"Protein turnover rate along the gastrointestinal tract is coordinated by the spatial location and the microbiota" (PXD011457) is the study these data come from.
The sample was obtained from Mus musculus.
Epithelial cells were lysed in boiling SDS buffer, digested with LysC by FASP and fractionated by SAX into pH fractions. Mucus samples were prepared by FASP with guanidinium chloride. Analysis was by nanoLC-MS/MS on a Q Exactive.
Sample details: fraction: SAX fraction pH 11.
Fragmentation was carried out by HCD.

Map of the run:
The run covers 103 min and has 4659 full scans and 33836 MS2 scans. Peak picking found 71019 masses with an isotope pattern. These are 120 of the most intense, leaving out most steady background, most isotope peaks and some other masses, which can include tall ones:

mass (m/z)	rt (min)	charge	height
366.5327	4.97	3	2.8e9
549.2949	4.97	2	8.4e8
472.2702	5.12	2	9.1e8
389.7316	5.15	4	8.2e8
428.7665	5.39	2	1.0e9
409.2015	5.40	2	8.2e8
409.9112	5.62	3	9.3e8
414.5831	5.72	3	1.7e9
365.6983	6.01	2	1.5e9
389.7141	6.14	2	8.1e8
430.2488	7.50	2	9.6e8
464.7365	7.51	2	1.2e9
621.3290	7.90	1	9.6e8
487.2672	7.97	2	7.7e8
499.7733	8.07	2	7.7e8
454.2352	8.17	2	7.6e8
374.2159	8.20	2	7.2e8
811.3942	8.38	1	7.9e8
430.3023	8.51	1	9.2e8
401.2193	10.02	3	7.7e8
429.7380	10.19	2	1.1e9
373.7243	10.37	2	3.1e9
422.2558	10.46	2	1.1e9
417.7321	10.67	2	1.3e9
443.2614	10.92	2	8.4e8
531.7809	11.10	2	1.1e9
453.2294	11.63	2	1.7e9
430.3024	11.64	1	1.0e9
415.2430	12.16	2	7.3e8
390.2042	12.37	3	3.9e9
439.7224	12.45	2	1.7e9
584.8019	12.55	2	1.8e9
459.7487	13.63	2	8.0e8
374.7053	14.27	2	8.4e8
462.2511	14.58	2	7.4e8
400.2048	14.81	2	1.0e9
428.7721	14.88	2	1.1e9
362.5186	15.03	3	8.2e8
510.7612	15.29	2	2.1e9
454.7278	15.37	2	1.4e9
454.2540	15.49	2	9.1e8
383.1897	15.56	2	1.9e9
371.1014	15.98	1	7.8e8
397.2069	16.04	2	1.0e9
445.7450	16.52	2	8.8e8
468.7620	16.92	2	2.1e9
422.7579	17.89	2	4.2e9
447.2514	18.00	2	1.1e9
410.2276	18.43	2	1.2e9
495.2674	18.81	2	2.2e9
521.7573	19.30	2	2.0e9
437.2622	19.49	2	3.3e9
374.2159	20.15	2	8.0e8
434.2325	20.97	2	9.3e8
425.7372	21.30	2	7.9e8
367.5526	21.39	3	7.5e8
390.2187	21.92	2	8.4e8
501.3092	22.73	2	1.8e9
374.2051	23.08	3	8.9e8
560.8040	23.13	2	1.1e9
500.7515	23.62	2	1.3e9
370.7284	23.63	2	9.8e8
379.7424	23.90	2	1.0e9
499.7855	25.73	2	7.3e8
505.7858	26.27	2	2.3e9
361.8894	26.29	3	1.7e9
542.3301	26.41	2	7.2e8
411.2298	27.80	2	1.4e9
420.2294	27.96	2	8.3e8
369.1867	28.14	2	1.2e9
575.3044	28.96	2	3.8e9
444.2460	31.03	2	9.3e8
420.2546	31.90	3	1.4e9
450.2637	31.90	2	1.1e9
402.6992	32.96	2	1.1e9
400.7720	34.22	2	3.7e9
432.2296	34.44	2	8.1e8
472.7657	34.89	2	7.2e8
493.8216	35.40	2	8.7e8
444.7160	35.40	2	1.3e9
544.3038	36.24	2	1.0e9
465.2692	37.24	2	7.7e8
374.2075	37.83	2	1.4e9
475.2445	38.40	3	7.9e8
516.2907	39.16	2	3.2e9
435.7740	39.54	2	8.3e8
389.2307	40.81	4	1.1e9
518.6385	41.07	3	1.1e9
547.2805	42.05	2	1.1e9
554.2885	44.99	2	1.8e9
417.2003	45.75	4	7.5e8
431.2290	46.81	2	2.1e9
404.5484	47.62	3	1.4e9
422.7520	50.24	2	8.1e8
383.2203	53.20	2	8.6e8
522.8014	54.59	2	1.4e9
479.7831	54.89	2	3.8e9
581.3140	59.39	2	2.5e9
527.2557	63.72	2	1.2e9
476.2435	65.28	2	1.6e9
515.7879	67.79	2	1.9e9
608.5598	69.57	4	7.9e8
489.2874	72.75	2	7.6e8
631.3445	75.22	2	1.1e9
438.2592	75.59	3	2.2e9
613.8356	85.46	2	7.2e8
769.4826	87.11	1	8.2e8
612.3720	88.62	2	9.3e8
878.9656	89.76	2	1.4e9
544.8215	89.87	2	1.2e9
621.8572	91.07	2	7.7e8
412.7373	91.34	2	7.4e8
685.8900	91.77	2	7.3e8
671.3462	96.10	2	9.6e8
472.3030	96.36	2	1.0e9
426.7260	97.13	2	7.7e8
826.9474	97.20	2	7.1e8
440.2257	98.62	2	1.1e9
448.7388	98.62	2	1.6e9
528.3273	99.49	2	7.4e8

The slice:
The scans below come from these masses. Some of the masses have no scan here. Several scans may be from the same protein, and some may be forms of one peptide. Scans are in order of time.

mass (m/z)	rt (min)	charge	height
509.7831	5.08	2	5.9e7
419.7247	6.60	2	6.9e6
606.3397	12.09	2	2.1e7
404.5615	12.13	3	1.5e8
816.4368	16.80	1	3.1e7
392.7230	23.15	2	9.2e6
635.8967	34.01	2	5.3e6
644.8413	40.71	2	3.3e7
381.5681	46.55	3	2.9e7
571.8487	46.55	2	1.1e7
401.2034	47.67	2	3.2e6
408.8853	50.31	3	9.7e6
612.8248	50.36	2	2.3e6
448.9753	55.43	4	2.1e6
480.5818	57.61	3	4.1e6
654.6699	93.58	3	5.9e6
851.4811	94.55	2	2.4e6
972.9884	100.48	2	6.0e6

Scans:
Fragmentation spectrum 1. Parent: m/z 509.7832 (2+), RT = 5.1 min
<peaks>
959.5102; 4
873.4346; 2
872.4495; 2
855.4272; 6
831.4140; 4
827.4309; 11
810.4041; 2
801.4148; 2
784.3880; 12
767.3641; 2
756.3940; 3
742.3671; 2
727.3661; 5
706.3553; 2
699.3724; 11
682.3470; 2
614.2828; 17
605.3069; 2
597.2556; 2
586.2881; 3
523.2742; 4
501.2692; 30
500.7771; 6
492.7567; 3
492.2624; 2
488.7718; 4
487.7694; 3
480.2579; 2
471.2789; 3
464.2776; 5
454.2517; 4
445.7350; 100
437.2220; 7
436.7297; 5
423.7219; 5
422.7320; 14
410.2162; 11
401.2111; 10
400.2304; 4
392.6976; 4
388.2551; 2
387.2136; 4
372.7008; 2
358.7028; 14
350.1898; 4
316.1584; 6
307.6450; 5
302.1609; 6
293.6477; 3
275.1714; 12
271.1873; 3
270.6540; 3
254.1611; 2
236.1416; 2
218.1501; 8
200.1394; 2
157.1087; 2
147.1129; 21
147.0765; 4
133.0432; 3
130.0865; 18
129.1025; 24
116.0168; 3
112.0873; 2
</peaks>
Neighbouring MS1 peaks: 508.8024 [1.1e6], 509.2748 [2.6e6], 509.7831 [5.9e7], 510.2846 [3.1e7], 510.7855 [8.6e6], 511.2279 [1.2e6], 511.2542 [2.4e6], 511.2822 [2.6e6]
First choice: RRTGC(+57.02)IGAK (0.99)
Fragment ions:
Imm-R-17	112.0873
y1-18	129.1025
y1-17	130.0865
Imm-C(cam)	133.0432
y1	147.1129
y2-18	200.1394
y2	218.1501
b4^2+	236.1416
y3	275.1714
b5-17^2+	307.6450
b5^2+	316.1584
b6^2+	372.7008
y4	388.2551
b7-17^2+	392.6976
b7^2+	401.2111
b8^2+	436.7297
b4-17	454.2517
b4	471.2789
p-18^2+	500.7771
p-17^2+	501.2692
y6	605.3069
b5-17	614.2828
y7	706.3553
b6-17	727.3661
b7-17	784.3880
b7	801.4148
b8-17	855.4272
b8	872.4495

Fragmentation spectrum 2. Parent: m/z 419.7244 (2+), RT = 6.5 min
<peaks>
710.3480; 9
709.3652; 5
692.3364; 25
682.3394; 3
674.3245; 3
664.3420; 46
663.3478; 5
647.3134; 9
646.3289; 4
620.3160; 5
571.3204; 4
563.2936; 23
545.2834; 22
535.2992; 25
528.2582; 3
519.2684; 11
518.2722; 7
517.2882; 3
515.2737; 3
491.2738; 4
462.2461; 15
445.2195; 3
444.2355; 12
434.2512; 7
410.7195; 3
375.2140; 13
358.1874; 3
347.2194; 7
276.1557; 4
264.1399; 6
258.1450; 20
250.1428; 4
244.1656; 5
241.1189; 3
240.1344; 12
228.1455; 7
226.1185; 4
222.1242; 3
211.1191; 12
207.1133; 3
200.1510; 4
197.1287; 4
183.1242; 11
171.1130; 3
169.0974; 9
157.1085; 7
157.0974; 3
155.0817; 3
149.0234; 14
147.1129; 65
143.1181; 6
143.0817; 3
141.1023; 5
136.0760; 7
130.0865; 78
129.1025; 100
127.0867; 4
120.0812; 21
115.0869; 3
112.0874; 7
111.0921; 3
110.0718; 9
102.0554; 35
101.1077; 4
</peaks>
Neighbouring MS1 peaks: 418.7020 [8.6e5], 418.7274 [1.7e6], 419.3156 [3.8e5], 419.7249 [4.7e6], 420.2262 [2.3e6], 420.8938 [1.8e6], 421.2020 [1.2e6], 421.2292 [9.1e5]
First choice: RAFSTEK (0.99)
Fragment ions:
Imm-K	101.1077
Imm-E	102.0554
Imm-R-17	112.0874
Imm-F	120.0812
y1-18	129.1025
y1-17	130.0865
y1	147.1129
a2	200.1510
b2-17	211.1191
b2	228.1455
y2-18	258.1450
y2	276.1557
a3	347.2194
b3-17	358.1874
b3	375.2140
p-18^2+	410.7195
a4	434.2512
b4-18	444.2355
b4-17	445.2195
b4	462.2461
a5	535.2992
b5-18	545.2834
b5	563.2936
a6	664.3420
b6-18	674.3245
y6	682.3394
b6	692.3364

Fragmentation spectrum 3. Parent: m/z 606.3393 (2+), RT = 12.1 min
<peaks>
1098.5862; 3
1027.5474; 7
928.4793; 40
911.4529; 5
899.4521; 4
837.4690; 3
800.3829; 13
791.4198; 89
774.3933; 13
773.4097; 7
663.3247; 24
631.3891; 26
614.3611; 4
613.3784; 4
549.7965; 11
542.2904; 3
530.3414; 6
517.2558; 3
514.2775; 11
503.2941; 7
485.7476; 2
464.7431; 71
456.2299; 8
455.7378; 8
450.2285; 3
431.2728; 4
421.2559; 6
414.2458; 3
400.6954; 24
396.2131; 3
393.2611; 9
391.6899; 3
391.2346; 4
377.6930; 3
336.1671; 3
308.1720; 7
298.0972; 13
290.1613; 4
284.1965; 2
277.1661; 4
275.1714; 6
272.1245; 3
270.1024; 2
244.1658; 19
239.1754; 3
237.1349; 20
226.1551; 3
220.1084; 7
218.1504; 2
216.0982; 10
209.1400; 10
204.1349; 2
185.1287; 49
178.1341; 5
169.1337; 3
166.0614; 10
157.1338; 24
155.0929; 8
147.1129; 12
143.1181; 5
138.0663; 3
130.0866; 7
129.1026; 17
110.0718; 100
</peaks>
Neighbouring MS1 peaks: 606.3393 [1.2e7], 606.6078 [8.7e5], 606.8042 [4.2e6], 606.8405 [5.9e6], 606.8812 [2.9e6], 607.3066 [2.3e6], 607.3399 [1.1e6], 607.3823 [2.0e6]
First choice: IAVHC(+57.02)TVRGAK (0.99)
Fragment ions:
Imm-H	110.0718
y1-18	129.1026
y1-17	130.0866
y1	147.1129
a2	157.1338
b2	185.1287
int(VH-28)	209.1400
y2	218.1504
int(VH)	237.1349
int(HC(+57.02)-28)	270.1024
y3	275.1714
b3	284.1965
int(HC(+57.02))	298.0972
int(AVH)	308.1720
a4	393.2611
y7^2+	396.2131
y4-17	414.2458
b4	421.2559
y4	431.2728
y8-18^2+	455.7378
y8-17^2+	456.2299
y8^2+	464.7431
y9^2+	514.2775
int(C(+57.02)TVR)	517.2558
y5	530.3414
y10^2+	549.7965
y6-18	613.3784
y6-17	614.3611
y6	631.3891
y7-18	773.4097
y7-17	774.3933
y7	791.4198
y8-17	911.4529
y8	928.4793
y9	1027.5474
y10	1098.5862

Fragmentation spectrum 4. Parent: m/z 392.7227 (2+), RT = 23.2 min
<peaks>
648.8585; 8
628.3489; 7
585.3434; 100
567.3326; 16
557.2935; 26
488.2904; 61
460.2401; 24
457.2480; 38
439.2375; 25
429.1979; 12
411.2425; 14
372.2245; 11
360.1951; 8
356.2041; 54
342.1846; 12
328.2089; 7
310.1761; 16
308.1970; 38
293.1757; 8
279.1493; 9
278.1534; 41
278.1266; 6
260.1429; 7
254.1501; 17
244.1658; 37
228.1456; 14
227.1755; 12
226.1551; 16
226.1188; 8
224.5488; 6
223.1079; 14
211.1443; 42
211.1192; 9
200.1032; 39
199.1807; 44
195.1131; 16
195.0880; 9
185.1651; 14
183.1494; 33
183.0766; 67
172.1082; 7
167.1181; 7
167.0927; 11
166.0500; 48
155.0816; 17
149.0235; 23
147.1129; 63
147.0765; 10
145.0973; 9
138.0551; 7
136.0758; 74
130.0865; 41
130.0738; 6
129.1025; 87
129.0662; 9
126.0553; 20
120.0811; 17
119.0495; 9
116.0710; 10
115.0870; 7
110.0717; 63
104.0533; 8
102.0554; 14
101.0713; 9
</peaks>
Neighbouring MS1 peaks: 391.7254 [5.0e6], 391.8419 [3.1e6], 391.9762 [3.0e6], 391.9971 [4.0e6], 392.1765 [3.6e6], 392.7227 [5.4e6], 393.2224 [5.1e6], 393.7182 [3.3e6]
First choice: AQPPLMK (0.65)
Fragment ions:
Imm-Q	101.0713
Imm-M	104.0533
y1-18	129.1025
y1-17	130.0865
y1	147.1129
a2	172.1082
b2-17	183.0766
b2	200.1032
y2-18	260.1429
y2	278.1534
y5^2+	293.1757
int(PPL)	308.1970
int(PLM)	342.1846
int(PPLM)	439.2375
y4	488.2904
y5	585.3434

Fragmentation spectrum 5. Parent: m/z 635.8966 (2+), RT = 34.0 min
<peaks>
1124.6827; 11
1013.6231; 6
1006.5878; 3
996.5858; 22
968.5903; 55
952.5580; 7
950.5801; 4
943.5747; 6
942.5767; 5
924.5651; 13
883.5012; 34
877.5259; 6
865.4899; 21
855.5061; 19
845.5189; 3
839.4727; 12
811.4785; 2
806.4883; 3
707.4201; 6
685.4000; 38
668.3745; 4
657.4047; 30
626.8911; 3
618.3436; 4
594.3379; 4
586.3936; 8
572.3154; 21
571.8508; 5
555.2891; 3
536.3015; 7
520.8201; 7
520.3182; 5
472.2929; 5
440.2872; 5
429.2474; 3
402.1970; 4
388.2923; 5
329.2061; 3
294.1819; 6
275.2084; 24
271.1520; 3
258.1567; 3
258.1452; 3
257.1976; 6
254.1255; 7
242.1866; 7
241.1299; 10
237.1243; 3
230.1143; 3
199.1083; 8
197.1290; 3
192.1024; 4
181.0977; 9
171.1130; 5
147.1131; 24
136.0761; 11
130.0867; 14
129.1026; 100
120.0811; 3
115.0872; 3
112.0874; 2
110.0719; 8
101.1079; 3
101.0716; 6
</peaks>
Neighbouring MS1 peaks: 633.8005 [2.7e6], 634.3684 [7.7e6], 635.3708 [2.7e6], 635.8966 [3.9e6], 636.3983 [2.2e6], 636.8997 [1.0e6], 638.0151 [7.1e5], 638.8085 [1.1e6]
First choice: TRISNIPTIKK (0.99)
Fragment ions:
Imm-K	101.1079
Imm-R-17	112.0874
y1-18	129.1026
y1-17	130.0867
y1	147.1131
b2-17	241.1299
y2-18	257.1976
b2	258.1567
y2	275.2084
y3	388.2923
int(PTIK)	440.2872
b5-17	555.2891
b5	572.3154
y5	586.3936
p-18^2+	626.8911
a6	657.4047
b6-17	668.3745
b6	685.4000
a8	855.5061
b8-18	865.4899
b8	883.5012
a9	968.5903
b9	996.5858
b10	1124.6827
Apparently also in the isolation window: YTQAVIQYRK, 2+, precursor 635.35. Ions: y4 594.3379, y5 707.4201, y6 806.4883, y7 877.5259

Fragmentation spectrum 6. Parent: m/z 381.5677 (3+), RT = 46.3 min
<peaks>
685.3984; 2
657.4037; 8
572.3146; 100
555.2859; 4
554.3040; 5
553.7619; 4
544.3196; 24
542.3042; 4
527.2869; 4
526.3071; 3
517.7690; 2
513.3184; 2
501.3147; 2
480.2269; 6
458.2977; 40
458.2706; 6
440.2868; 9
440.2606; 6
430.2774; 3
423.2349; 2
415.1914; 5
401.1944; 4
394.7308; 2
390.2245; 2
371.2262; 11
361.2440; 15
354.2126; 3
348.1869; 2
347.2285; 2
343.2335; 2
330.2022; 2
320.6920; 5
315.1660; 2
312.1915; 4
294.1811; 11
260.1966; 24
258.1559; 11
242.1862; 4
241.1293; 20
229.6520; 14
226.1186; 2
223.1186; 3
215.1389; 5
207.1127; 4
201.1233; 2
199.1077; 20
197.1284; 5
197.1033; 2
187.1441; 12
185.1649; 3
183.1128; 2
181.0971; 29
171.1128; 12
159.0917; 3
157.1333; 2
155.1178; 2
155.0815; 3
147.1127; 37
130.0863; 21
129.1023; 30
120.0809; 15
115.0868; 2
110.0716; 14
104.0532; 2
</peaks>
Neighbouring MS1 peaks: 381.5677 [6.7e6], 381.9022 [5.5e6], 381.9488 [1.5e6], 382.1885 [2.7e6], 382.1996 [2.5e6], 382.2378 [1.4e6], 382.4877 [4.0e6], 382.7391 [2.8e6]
Compared with scan 5, the neutral mass is about 128.10 Da lighter. The peaks in common include scan 5's b2, b5, b6 and y1. Moved by the same mass: that scan's y3 to 260.1966 (y2 here), y5 to 458.2977 (y4 here).
First choice: TRISNIPTIK (0.99)
Fragment ions:
y1-18	129.1023
y1-17	130.0863
y1	147.1127
int(PT-28)	171.1128
int(PT-18)	181.0971
int(IS-18)	183.1128
int(TI-28)	187.1441
int(TI-18)	197.1284
int(PT)	199.1077
int(IS)	201.1233
int(TI)	215.1389
y4^2+	229.6520
b2-17	241.1293
y2-18	242.1862
b2	258.1559
y2	260.1966
int(IPT-18)	294.1811
int(IPT)	312.1915
int(ISN)	315.1660
y3-18	343.2335
b3-17	354.2126
y3	361.2440
a4	430.2774
b4-18	440.2606
y4-18	440.2868
b4	458.2706
y4	458.2977
a5	544.3196
b5-18	554.3040
b5-17	555.2859
b5	572.3146
a6	657.4037
b6	685.3984

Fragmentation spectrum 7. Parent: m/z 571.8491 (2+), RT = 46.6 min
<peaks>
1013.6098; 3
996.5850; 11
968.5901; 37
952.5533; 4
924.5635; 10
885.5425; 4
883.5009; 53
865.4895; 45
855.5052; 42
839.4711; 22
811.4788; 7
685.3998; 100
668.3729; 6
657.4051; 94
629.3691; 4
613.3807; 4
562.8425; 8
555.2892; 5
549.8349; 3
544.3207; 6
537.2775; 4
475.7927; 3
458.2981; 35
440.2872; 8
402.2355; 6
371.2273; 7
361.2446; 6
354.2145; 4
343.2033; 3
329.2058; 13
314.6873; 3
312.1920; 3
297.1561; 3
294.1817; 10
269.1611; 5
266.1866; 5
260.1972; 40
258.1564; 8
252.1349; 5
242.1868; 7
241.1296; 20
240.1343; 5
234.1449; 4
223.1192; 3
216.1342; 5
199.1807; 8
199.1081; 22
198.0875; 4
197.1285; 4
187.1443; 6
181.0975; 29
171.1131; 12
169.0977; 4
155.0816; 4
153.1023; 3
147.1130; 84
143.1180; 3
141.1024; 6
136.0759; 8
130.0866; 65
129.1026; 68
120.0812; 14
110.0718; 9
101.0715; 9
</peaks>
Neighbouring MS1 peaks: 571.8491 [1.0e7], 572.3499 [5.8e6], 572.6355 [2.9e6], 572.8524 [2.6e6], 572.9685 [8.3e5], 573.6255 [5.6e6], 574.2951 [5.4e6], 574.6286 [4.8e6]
The same neutral mass as scan 6, at another charge and at about the same time. The peaks in common include scan 6's b2, b6, y1, y2, y3 and y4.
First choice: TRISNIPTIK (0.99)
Fragment ions:
y1-18	129.1026
y1-17	130.0866
y1	147.1130
int(PT-28)	171.1131
int(PT-18)	181.0975
int(PT)	199.1081
b2-17	241.1296
y2-18	242.1868
b2	258.1564
y2	260.1972
int(IPT-18)	294.1817
int(IPT)	312.1920
b6^2+	343.2033
b3-17	354.2145
y3	361.2446
y4-18	440.2872
y4	458.2981
b5-17	555.2892
p-18^2+	562.8425
a6	657.4051
b6-17	668.3729
b6	685.3998
a8	855.5052
b8-18	865.4895
b8	883.5009
y8	885.5425
a9	968.5901
b9	996.5850

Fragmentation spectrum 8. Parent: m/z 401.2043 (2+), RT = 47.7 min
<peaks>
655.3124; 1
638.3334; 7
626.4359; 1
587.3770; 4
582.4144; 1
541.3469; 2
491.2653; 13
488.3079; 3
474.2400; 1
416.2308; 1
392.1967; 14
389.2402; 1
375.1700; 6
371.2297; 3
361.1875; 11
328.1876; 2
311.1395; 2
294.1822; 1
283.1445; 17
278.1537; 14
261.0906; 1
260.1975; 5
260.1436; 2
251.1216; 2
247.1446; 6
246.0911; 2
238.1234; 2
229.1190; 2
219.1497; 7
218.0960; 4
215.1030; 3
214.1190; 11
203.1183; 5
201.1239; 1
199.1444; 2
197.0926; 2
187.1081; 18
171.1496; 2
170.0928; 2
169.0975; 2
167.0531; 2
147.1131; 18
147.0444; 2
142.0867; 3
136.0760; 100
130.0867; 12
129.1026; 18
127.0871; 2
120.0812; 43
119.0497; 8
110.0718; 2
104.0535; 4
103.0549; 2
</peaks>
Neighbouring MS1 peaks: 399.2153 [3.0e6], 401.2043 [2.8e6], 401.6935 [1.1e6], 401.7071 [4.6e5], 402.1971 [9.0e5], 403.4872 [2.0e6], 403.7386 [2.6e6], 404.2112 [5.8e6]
First choice: not identified

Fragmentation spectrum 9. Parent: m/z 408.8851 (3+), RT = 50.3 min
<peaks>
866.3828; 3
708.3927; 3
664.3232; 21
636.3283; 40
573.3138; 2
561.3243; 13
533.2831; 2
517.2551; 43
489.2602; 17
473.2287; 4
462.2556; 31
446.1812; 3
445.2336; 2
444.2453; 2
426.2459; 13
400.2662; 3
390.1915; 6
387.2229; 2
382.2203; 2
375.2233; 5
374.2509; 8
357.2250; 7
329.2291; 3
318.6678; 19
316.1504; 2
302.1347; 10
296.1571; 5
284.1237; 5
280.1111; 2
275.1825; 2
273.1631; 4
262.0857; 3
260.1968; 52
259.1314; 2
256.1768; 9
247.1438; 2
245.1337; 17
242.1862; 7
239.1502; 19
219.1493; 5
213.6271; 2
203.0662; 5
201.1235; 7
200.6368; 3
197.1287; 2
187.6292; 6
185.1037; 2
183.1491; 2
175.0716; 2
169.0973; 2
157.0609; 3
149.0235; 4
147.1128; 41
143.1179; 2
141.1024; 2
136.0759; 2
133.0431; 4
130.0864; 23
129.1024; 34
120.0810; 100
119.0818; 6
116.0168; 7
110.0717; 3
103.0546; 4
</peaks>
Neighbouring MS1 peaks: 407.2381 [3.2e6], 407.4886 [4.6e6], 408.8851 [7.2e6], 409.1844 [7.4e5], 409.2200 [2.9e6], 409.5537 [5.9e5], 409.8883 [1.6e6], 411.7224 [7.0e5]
First choice: VRTC(+57.02)FVSDLK (0.99)
Fragment ions:
b2-17^2+	120.0810
y1-18	129.1024
y1-17	130.0864
Imm-C(cam)	133.0431
y1	147.1128
int(SD-28)	175.0716
int(SD)	203.0662
int(FV-28)	219.1493
b2-17	239.1502
y2-18	242.1862
int(FV)	247.1438
b2	256.1768
b4^2+	259.1314
y2	260.1968
int(TC(+57.02))	262.0857
int(VSD-18)	284.1237
int(VSD)	302.1347
int(SDL)	316.1504
a3	329.2291
b3	357.2250
y3	375.2233
y4-18	444.2453
y4-17	445.2336
y4	462.2556
a4	489.2602
b4	517.2551
y5	561.3243
a5	636.3283
b5	664.3232
y6	708.3927

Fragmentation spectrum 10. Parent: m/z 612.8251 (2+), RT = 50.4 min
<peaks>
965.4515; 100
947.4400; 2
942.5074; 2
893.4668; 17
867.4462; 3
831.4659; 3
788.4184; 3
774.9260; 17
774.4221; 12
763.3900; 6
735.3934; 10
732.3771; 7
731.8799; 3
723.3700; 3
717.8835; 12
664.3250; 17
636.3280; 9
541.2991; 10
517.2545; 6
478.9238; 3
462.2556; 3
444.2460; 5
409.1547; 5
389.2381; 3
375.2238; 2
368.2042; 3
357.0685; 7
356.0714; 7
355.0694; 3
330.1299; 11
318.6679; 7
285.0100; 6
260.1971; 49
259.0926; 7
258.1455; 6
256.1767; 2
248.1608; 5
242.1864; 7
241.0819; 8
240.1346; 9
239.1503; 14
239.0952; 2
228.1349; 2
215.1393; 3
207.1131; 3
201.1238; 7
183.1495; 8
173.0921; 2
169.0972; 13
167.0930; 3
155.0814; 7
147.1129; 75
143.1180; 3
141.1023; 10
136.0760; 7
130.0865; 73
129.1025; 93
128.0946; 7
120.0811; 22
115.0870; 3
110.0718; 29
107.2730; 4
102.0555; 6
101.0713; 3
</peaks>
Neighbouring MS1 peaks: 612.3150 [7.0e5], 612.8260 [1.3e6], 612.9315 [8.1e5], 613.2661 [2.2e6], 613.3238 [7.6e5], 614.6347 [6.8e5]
The same neutral mass as scan 9, in a different charge state and at about the same time. Shared peaks include scan 9's b2, b4, b5, y1, y2, y3 and y4.
First choice: VRTC(+57.02)FVSDLK (0.99)
Fragment ions:
Imm-F	120.0811
y1-18	129.1025
y1-17	130.0865
y1	147.1129
b2-17	239.1503
y2-18	242.1864
b2	256.1767
y2	260.1971
y3	375.2238
int(TC(+57.02)F)	409.1547
y4-18	444.2460
y4	462.2556
b4	517.2545
a5	636.3280
b5	664.3250
a6	735.3934
b6	763.3900
b8-18	947.4400
b8	965.4515

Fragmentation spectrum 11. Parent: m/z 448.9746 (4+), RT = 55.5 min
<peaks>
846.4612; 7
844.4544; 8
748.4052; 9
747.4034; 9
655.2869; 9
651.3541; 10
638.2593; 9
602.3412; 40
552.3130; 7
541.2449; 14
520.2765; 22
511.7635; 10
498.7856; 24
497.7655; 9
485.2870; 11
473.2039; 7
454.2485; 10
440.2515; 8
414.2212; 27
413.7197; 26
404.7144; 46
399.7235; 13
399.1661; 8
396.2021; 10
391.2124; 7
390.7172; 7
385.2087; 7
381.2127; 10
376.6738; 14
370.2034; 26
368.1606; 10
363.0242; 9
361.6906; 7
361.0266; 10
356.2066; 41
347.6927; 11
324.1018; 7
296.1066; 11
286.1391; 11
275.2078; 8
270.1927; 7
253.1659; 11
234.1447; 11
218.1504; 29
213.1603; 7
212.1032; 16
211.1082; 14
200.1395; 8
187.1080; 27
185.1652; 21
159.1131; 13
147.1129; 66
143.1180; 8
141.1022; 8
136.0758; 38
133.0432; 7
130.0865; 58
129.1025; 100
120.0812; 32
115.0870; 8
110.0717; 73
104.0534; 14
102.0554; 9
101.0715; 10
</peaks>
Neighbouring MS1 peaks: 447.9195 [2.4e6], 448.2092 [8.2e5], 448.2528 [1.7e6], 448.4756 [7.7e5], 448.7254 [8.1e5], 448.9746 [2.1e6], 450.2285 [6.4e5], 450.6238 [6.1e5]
First choice: IRFANHSVNPNC(+57.02)YAK isolated at M+2 (0.99)
Fragment ions:
Imm-H	110.0717
Imm-F	120.0812
y1-18	129.1025
y1-17	130.0865
Imm-C(cam)	133.0432
Imm-Y	136.0758
y1	147.1129
int(SV-28)	159.1131
int(SV)	187.1080
y2-18	200.1395
int(NP)	212.1032
y2	218.1504
b2-17	253.1659
b2	270.1927
int(C(+57.02)Y-28)	296.1066
int(C(+57.02)Y)	324.1018
b6-17^2+	361.6906
y6-17^2+	368.1606
b6^2+	370.2034
y6^2+	376.6738
y3	381.2127
b7-18^2+	404.7144
b7^2+	413.7197
b7^2+ iso1	414.2212
b8-18^2+	454.2485
b9-17^2+	511.7635
b9^2+	520.2765
y4	541.2449
b5	602.3412
y5-17	638.2593
y5	655.2869

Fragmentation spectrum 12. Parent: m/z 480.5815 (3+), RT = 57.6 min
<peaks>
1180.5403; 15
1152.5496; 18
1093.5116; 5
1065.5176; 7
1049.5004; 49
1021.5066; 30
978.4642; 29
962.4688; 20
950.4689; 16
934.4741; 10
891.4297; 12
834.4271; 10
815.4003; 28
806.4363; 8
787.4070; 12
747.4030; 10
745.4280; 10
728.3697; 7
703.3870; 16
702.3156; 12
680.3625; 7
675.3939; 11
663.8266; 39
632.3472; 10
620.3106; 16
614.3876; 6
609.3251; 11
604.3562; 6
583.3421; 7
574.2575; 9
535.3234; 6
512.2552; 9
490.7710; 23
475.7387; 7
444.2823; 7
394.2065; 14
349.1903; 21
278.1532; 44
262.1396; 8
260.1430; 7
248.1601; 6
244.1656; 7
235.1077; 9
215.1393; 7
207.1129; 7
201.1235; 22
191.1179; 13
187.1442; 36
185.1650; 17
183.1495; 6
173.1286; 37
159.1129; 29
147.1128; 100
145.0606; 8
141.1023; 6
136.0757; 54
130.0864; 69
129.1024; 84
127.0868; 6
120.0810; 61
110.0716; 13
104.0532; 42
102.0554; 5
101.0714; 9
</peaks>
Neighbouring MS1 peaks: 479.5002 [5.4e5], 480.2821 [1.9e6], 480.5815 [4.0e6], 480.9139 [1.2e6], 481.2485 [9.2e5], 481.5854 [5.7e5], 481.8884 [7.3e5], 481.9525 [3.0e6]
First choice: ISGSDARQLYAMK (0.99)
Fragment ions:
Imm-Q	101.0714
Imm-M	104.0532
y1-18	129.1024
y1-17	130.0864
Imm-Y	136.0757
int(SG)	145.0606
y1	147.1128
a2	173.1286
b2	201.1235
int(YA-28)	207.1129
int(YA)	235.1077
y2-18	260.1430
y2	278.1532
y3	349.1903
y8^2+	490.7710
y4	512.2552
y11^2+	620.3106
y12^2+	663.8266
a8	787.4070
b8	815.4003

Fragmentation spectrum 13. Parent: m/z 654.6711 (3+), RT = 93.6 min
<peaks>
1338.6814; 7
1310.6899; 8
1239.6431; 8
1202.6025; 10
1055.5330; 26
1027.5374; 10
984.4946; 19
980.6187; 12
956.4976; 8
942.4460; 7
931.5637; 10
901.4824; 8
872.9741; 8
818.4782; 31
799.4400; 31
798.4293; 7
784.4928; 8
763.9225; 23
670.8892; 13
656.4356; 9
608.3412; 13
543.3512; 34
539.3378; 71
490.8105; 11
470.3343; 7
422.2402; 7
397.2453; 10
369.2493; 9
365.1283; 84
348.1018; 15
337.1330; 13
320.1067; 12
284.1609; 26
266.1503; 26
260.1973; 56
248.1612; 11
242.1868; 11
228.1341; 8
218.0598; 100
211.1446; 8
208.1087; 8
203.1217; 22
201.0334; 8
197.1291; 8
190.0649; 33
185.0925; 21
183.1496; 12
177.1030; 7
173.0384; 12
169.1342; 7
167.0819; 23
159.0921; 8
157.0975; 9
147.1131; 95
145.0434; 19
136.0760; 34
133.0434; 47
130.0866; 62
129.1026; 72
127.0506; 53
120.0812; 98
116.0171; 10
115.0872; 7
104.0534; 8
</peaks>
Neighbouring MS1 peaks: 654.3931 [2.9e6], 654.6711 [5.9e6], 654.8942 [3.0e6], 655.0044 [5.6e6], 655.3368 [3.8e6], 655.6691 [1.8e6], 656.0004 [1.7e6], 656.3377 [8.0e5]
First choice: C(+57.02)GFAGETGPRC(+57.02)IIPSVIK (0.99)
Fragment ions:
Imm-F	120.0812
y1-18	129.1026
y1-17	130.0866
a1	133.0434
y1	147.1131
int(PS-28)	157.0975
int(PS-18)	167.0819
int(IP-28)	183.1496
int(PS)	185.0925
a2	190.0649
int(IP)	211.1446
b2	218.0598
y2-18	242.1868
y2	260.1973
int(PSV-18)	266.1503
int(PSV)	284.1609
a3	337.1330
b3	365.1283
int(IPSV)	397.2453
y5	543.3512
y6	656.4356
y12^2+	670.8892
y14^2+	763.9225
y15^2+	799.4400
y16^2+	872.9741
y17^2+	901.4824

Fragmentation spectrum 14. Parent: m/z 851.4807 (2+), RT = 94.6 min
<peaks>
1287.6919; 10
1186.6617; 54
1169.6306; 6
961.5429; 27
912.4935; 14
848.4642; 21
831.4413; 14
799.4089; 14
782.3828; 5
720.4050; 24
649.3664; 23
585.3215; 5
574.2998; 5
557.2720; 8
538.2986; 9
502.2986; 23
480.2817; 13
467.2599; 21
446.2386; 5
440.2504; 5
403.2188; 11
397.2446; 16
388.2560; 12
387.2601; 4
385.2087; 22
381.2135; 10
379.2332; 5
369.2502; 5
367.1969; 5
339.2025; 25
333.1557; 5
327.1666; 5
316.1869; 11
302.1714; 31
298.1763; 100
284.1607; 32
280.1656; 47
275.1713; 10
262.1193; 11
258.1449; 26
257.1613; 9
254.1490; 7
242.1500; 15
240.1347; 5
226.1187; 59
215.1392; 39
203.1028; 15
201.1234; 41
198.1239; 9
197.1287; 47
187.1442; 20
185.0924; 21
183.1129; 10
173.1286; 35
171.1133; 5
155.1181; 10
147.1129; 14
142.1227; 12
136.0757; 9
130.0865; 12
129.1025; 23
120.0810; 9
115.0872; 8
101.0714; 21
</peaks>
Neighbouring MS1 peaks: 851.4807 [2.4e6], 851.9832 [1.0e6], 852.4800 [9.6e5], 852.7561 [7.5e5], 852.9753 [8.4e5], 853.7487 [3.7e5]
First choice: ITTVTPQIQAFNLQK (0.99)
Fragment ions:
Imm-Q	101.0714
Imm-F	120.0810
y1-18	129.1025
y1-17	130.0865
y1	147.1129
int(TV-28)	173.1286
int(TV-18)	183.1129
int(TT-18)	185.0924
a2	187.1442
b2-18	197.1287
int(PQ-28)	198.1239
int(TV)	201.1234
int(TT)	203.1028
b2	215.1392
int(PQ)	226.1187
int(QI)	242.1500
y2-18	257.1613
y2-17	258.1449
int(FN)	262.1193
y2	275.1713
int(TTV-18)	284.1607
b3-18	298.1763
int(TTV)	302.1714
b3	316.1869
int(TPQ)	327.1666
int(AFN)	333.1557
int(PQI)	339.2025
y3	388.2560
b4-18	397.2446
int(TTVT)	403.2188
int(TPQI)	440.2504
int(AFNL)	446.2386
int(PQIQ)	467.2599
y4	502.2986
int(PQIQA)	538.2986
y10-17^2+	585.3215
y5	649.3664
y6	720.4050
y7-17	831.4413
y7	848.4642
y8	961.5429
y10-17	1169.6306
y10	1186.6617

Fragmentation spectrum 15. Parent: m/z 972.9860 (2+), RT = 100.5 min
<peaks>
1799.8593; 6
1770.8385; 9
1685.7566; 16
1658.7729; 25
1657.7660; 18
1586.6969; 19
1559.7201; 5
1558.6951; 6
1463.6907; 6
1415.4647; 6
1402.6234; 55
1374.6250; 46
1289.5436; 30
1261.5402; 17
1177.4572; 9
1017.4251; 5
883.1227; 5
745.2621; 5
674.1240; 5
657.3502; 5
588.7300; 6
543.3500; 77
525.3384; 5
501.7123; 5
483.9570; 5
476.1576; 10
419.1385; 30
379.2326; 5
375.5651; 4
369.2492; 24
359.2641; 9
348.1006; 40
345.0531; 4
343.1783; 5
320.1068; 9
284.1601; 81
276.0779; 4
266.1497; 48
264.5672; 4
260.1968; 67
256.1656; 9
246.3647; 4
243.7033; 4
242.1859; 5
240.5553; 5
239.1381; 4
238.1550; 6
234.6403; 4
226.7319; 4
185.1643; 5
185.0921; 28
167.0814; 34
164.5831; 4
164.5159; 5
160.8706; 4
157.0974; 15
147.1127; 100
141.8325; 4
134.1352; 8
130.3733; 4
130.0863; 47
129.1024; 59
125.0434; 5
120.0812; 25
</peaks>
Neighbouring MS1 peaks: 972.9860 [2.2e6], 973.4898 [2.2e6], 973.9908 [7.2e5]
Against scan 13, this peptide measures about 17.03 Da lighter. Recurring here: scan 13's y1, y2 and y5. Moved by the same mass: that scan's b3 to 348.1006.
First choice: C(+39.99)GFAGETGPRC(+57.02)IIPSVIK (0.70)
Fragment ions:
Imm-F	120.0812
y1-18	129.1024
y1-17	130.0863
y1	147.1127
int(PS-28)	157.0974
int(PS-18)	167.0814
int(PS)	185.0921
y2-18	242.1859
y2	260.1968
int(PSV-18)	266.1497
int(PSV)	284.1601
a3	320.1068
b3	348.1006
y3	359.2641
b4	419.1385
b5	476.1576
y5-18	525.3384
y5	543.3500
b11^2+	588.7300
b8-18	745.2621
a12	1261.5402
b12	1289.5436
a13	1374.6250
b13	1402.6234
b15	1586.6969

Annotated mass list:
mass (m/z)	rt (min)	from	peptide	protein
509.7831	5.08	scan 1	RRTGC(+57.02)IGAK	Rpl11
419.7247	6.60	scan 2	RAFSTEK	Actr10
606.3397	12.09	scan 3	IAVHC(+57.02)TVRGAK	Rpl11
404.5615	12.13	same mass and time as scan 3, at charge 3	IAVHC(+57.02)TVRGAK	Rpl11
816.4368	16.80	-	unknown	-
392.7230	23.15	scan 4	AQPPLMK (uncertain)	Actr10, if the peptide is right
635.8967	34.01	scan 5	TRISNIPTIKK	Gsta4
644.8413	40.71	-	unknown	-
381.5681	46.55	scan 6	TRISNIPTIK	Gsta4
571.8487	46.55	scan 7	TRISNIPTIK	Gsta4
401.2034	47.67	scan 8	unknown	-
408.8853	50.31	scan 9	VRTC(+57.02)FVSDLK	Actr10
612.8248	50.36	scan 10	VRTC(+57.02)FVSDLK	Actr10
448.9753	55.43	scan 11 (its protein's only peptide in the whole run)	IRFANHSVNPNC(+57.02)YAK isolated at M+2	Ezh1 (or a close relative) (rests on one peptide)
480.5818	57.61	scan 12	ISGSDARQLYAMK	Rps6ka3
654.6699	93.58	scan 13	C(+57.02)GFAGETGPRC(+57.02)IIPSVIK	Actr10
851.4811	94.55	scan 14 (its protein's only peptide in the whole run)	ITTVTPQIQAFNLQK	Cdc27 (rests on one peptide)
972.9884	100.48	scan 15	C(+39.99)GFAGETGPRC(+57.02)IIPSVIK (uncertain)	Actr10, if the peptide is right

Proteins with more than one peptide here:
- Scans 1 and 3: 2 peptides of Large ribosomal subunit protein uL5 (Rpl11, Q9CXW4). These scans cover residues 68-78 and 146-154 of its 178 residues.
- Scans 2, 9, 10 and 13: 3 peptides of Actin-related protein 10 (Actr10, Q9QZB7). These scans cover residues 27-44, 212-221 and 411-417 of its 417 residues. Scans 4 and 15 may belong here too.
- Scans 5, 6 and 7: 2 peptides of Glutathione S-transferase A4 (Gsta4, P24472). These scans cover residues 186-196 of its 222 residues.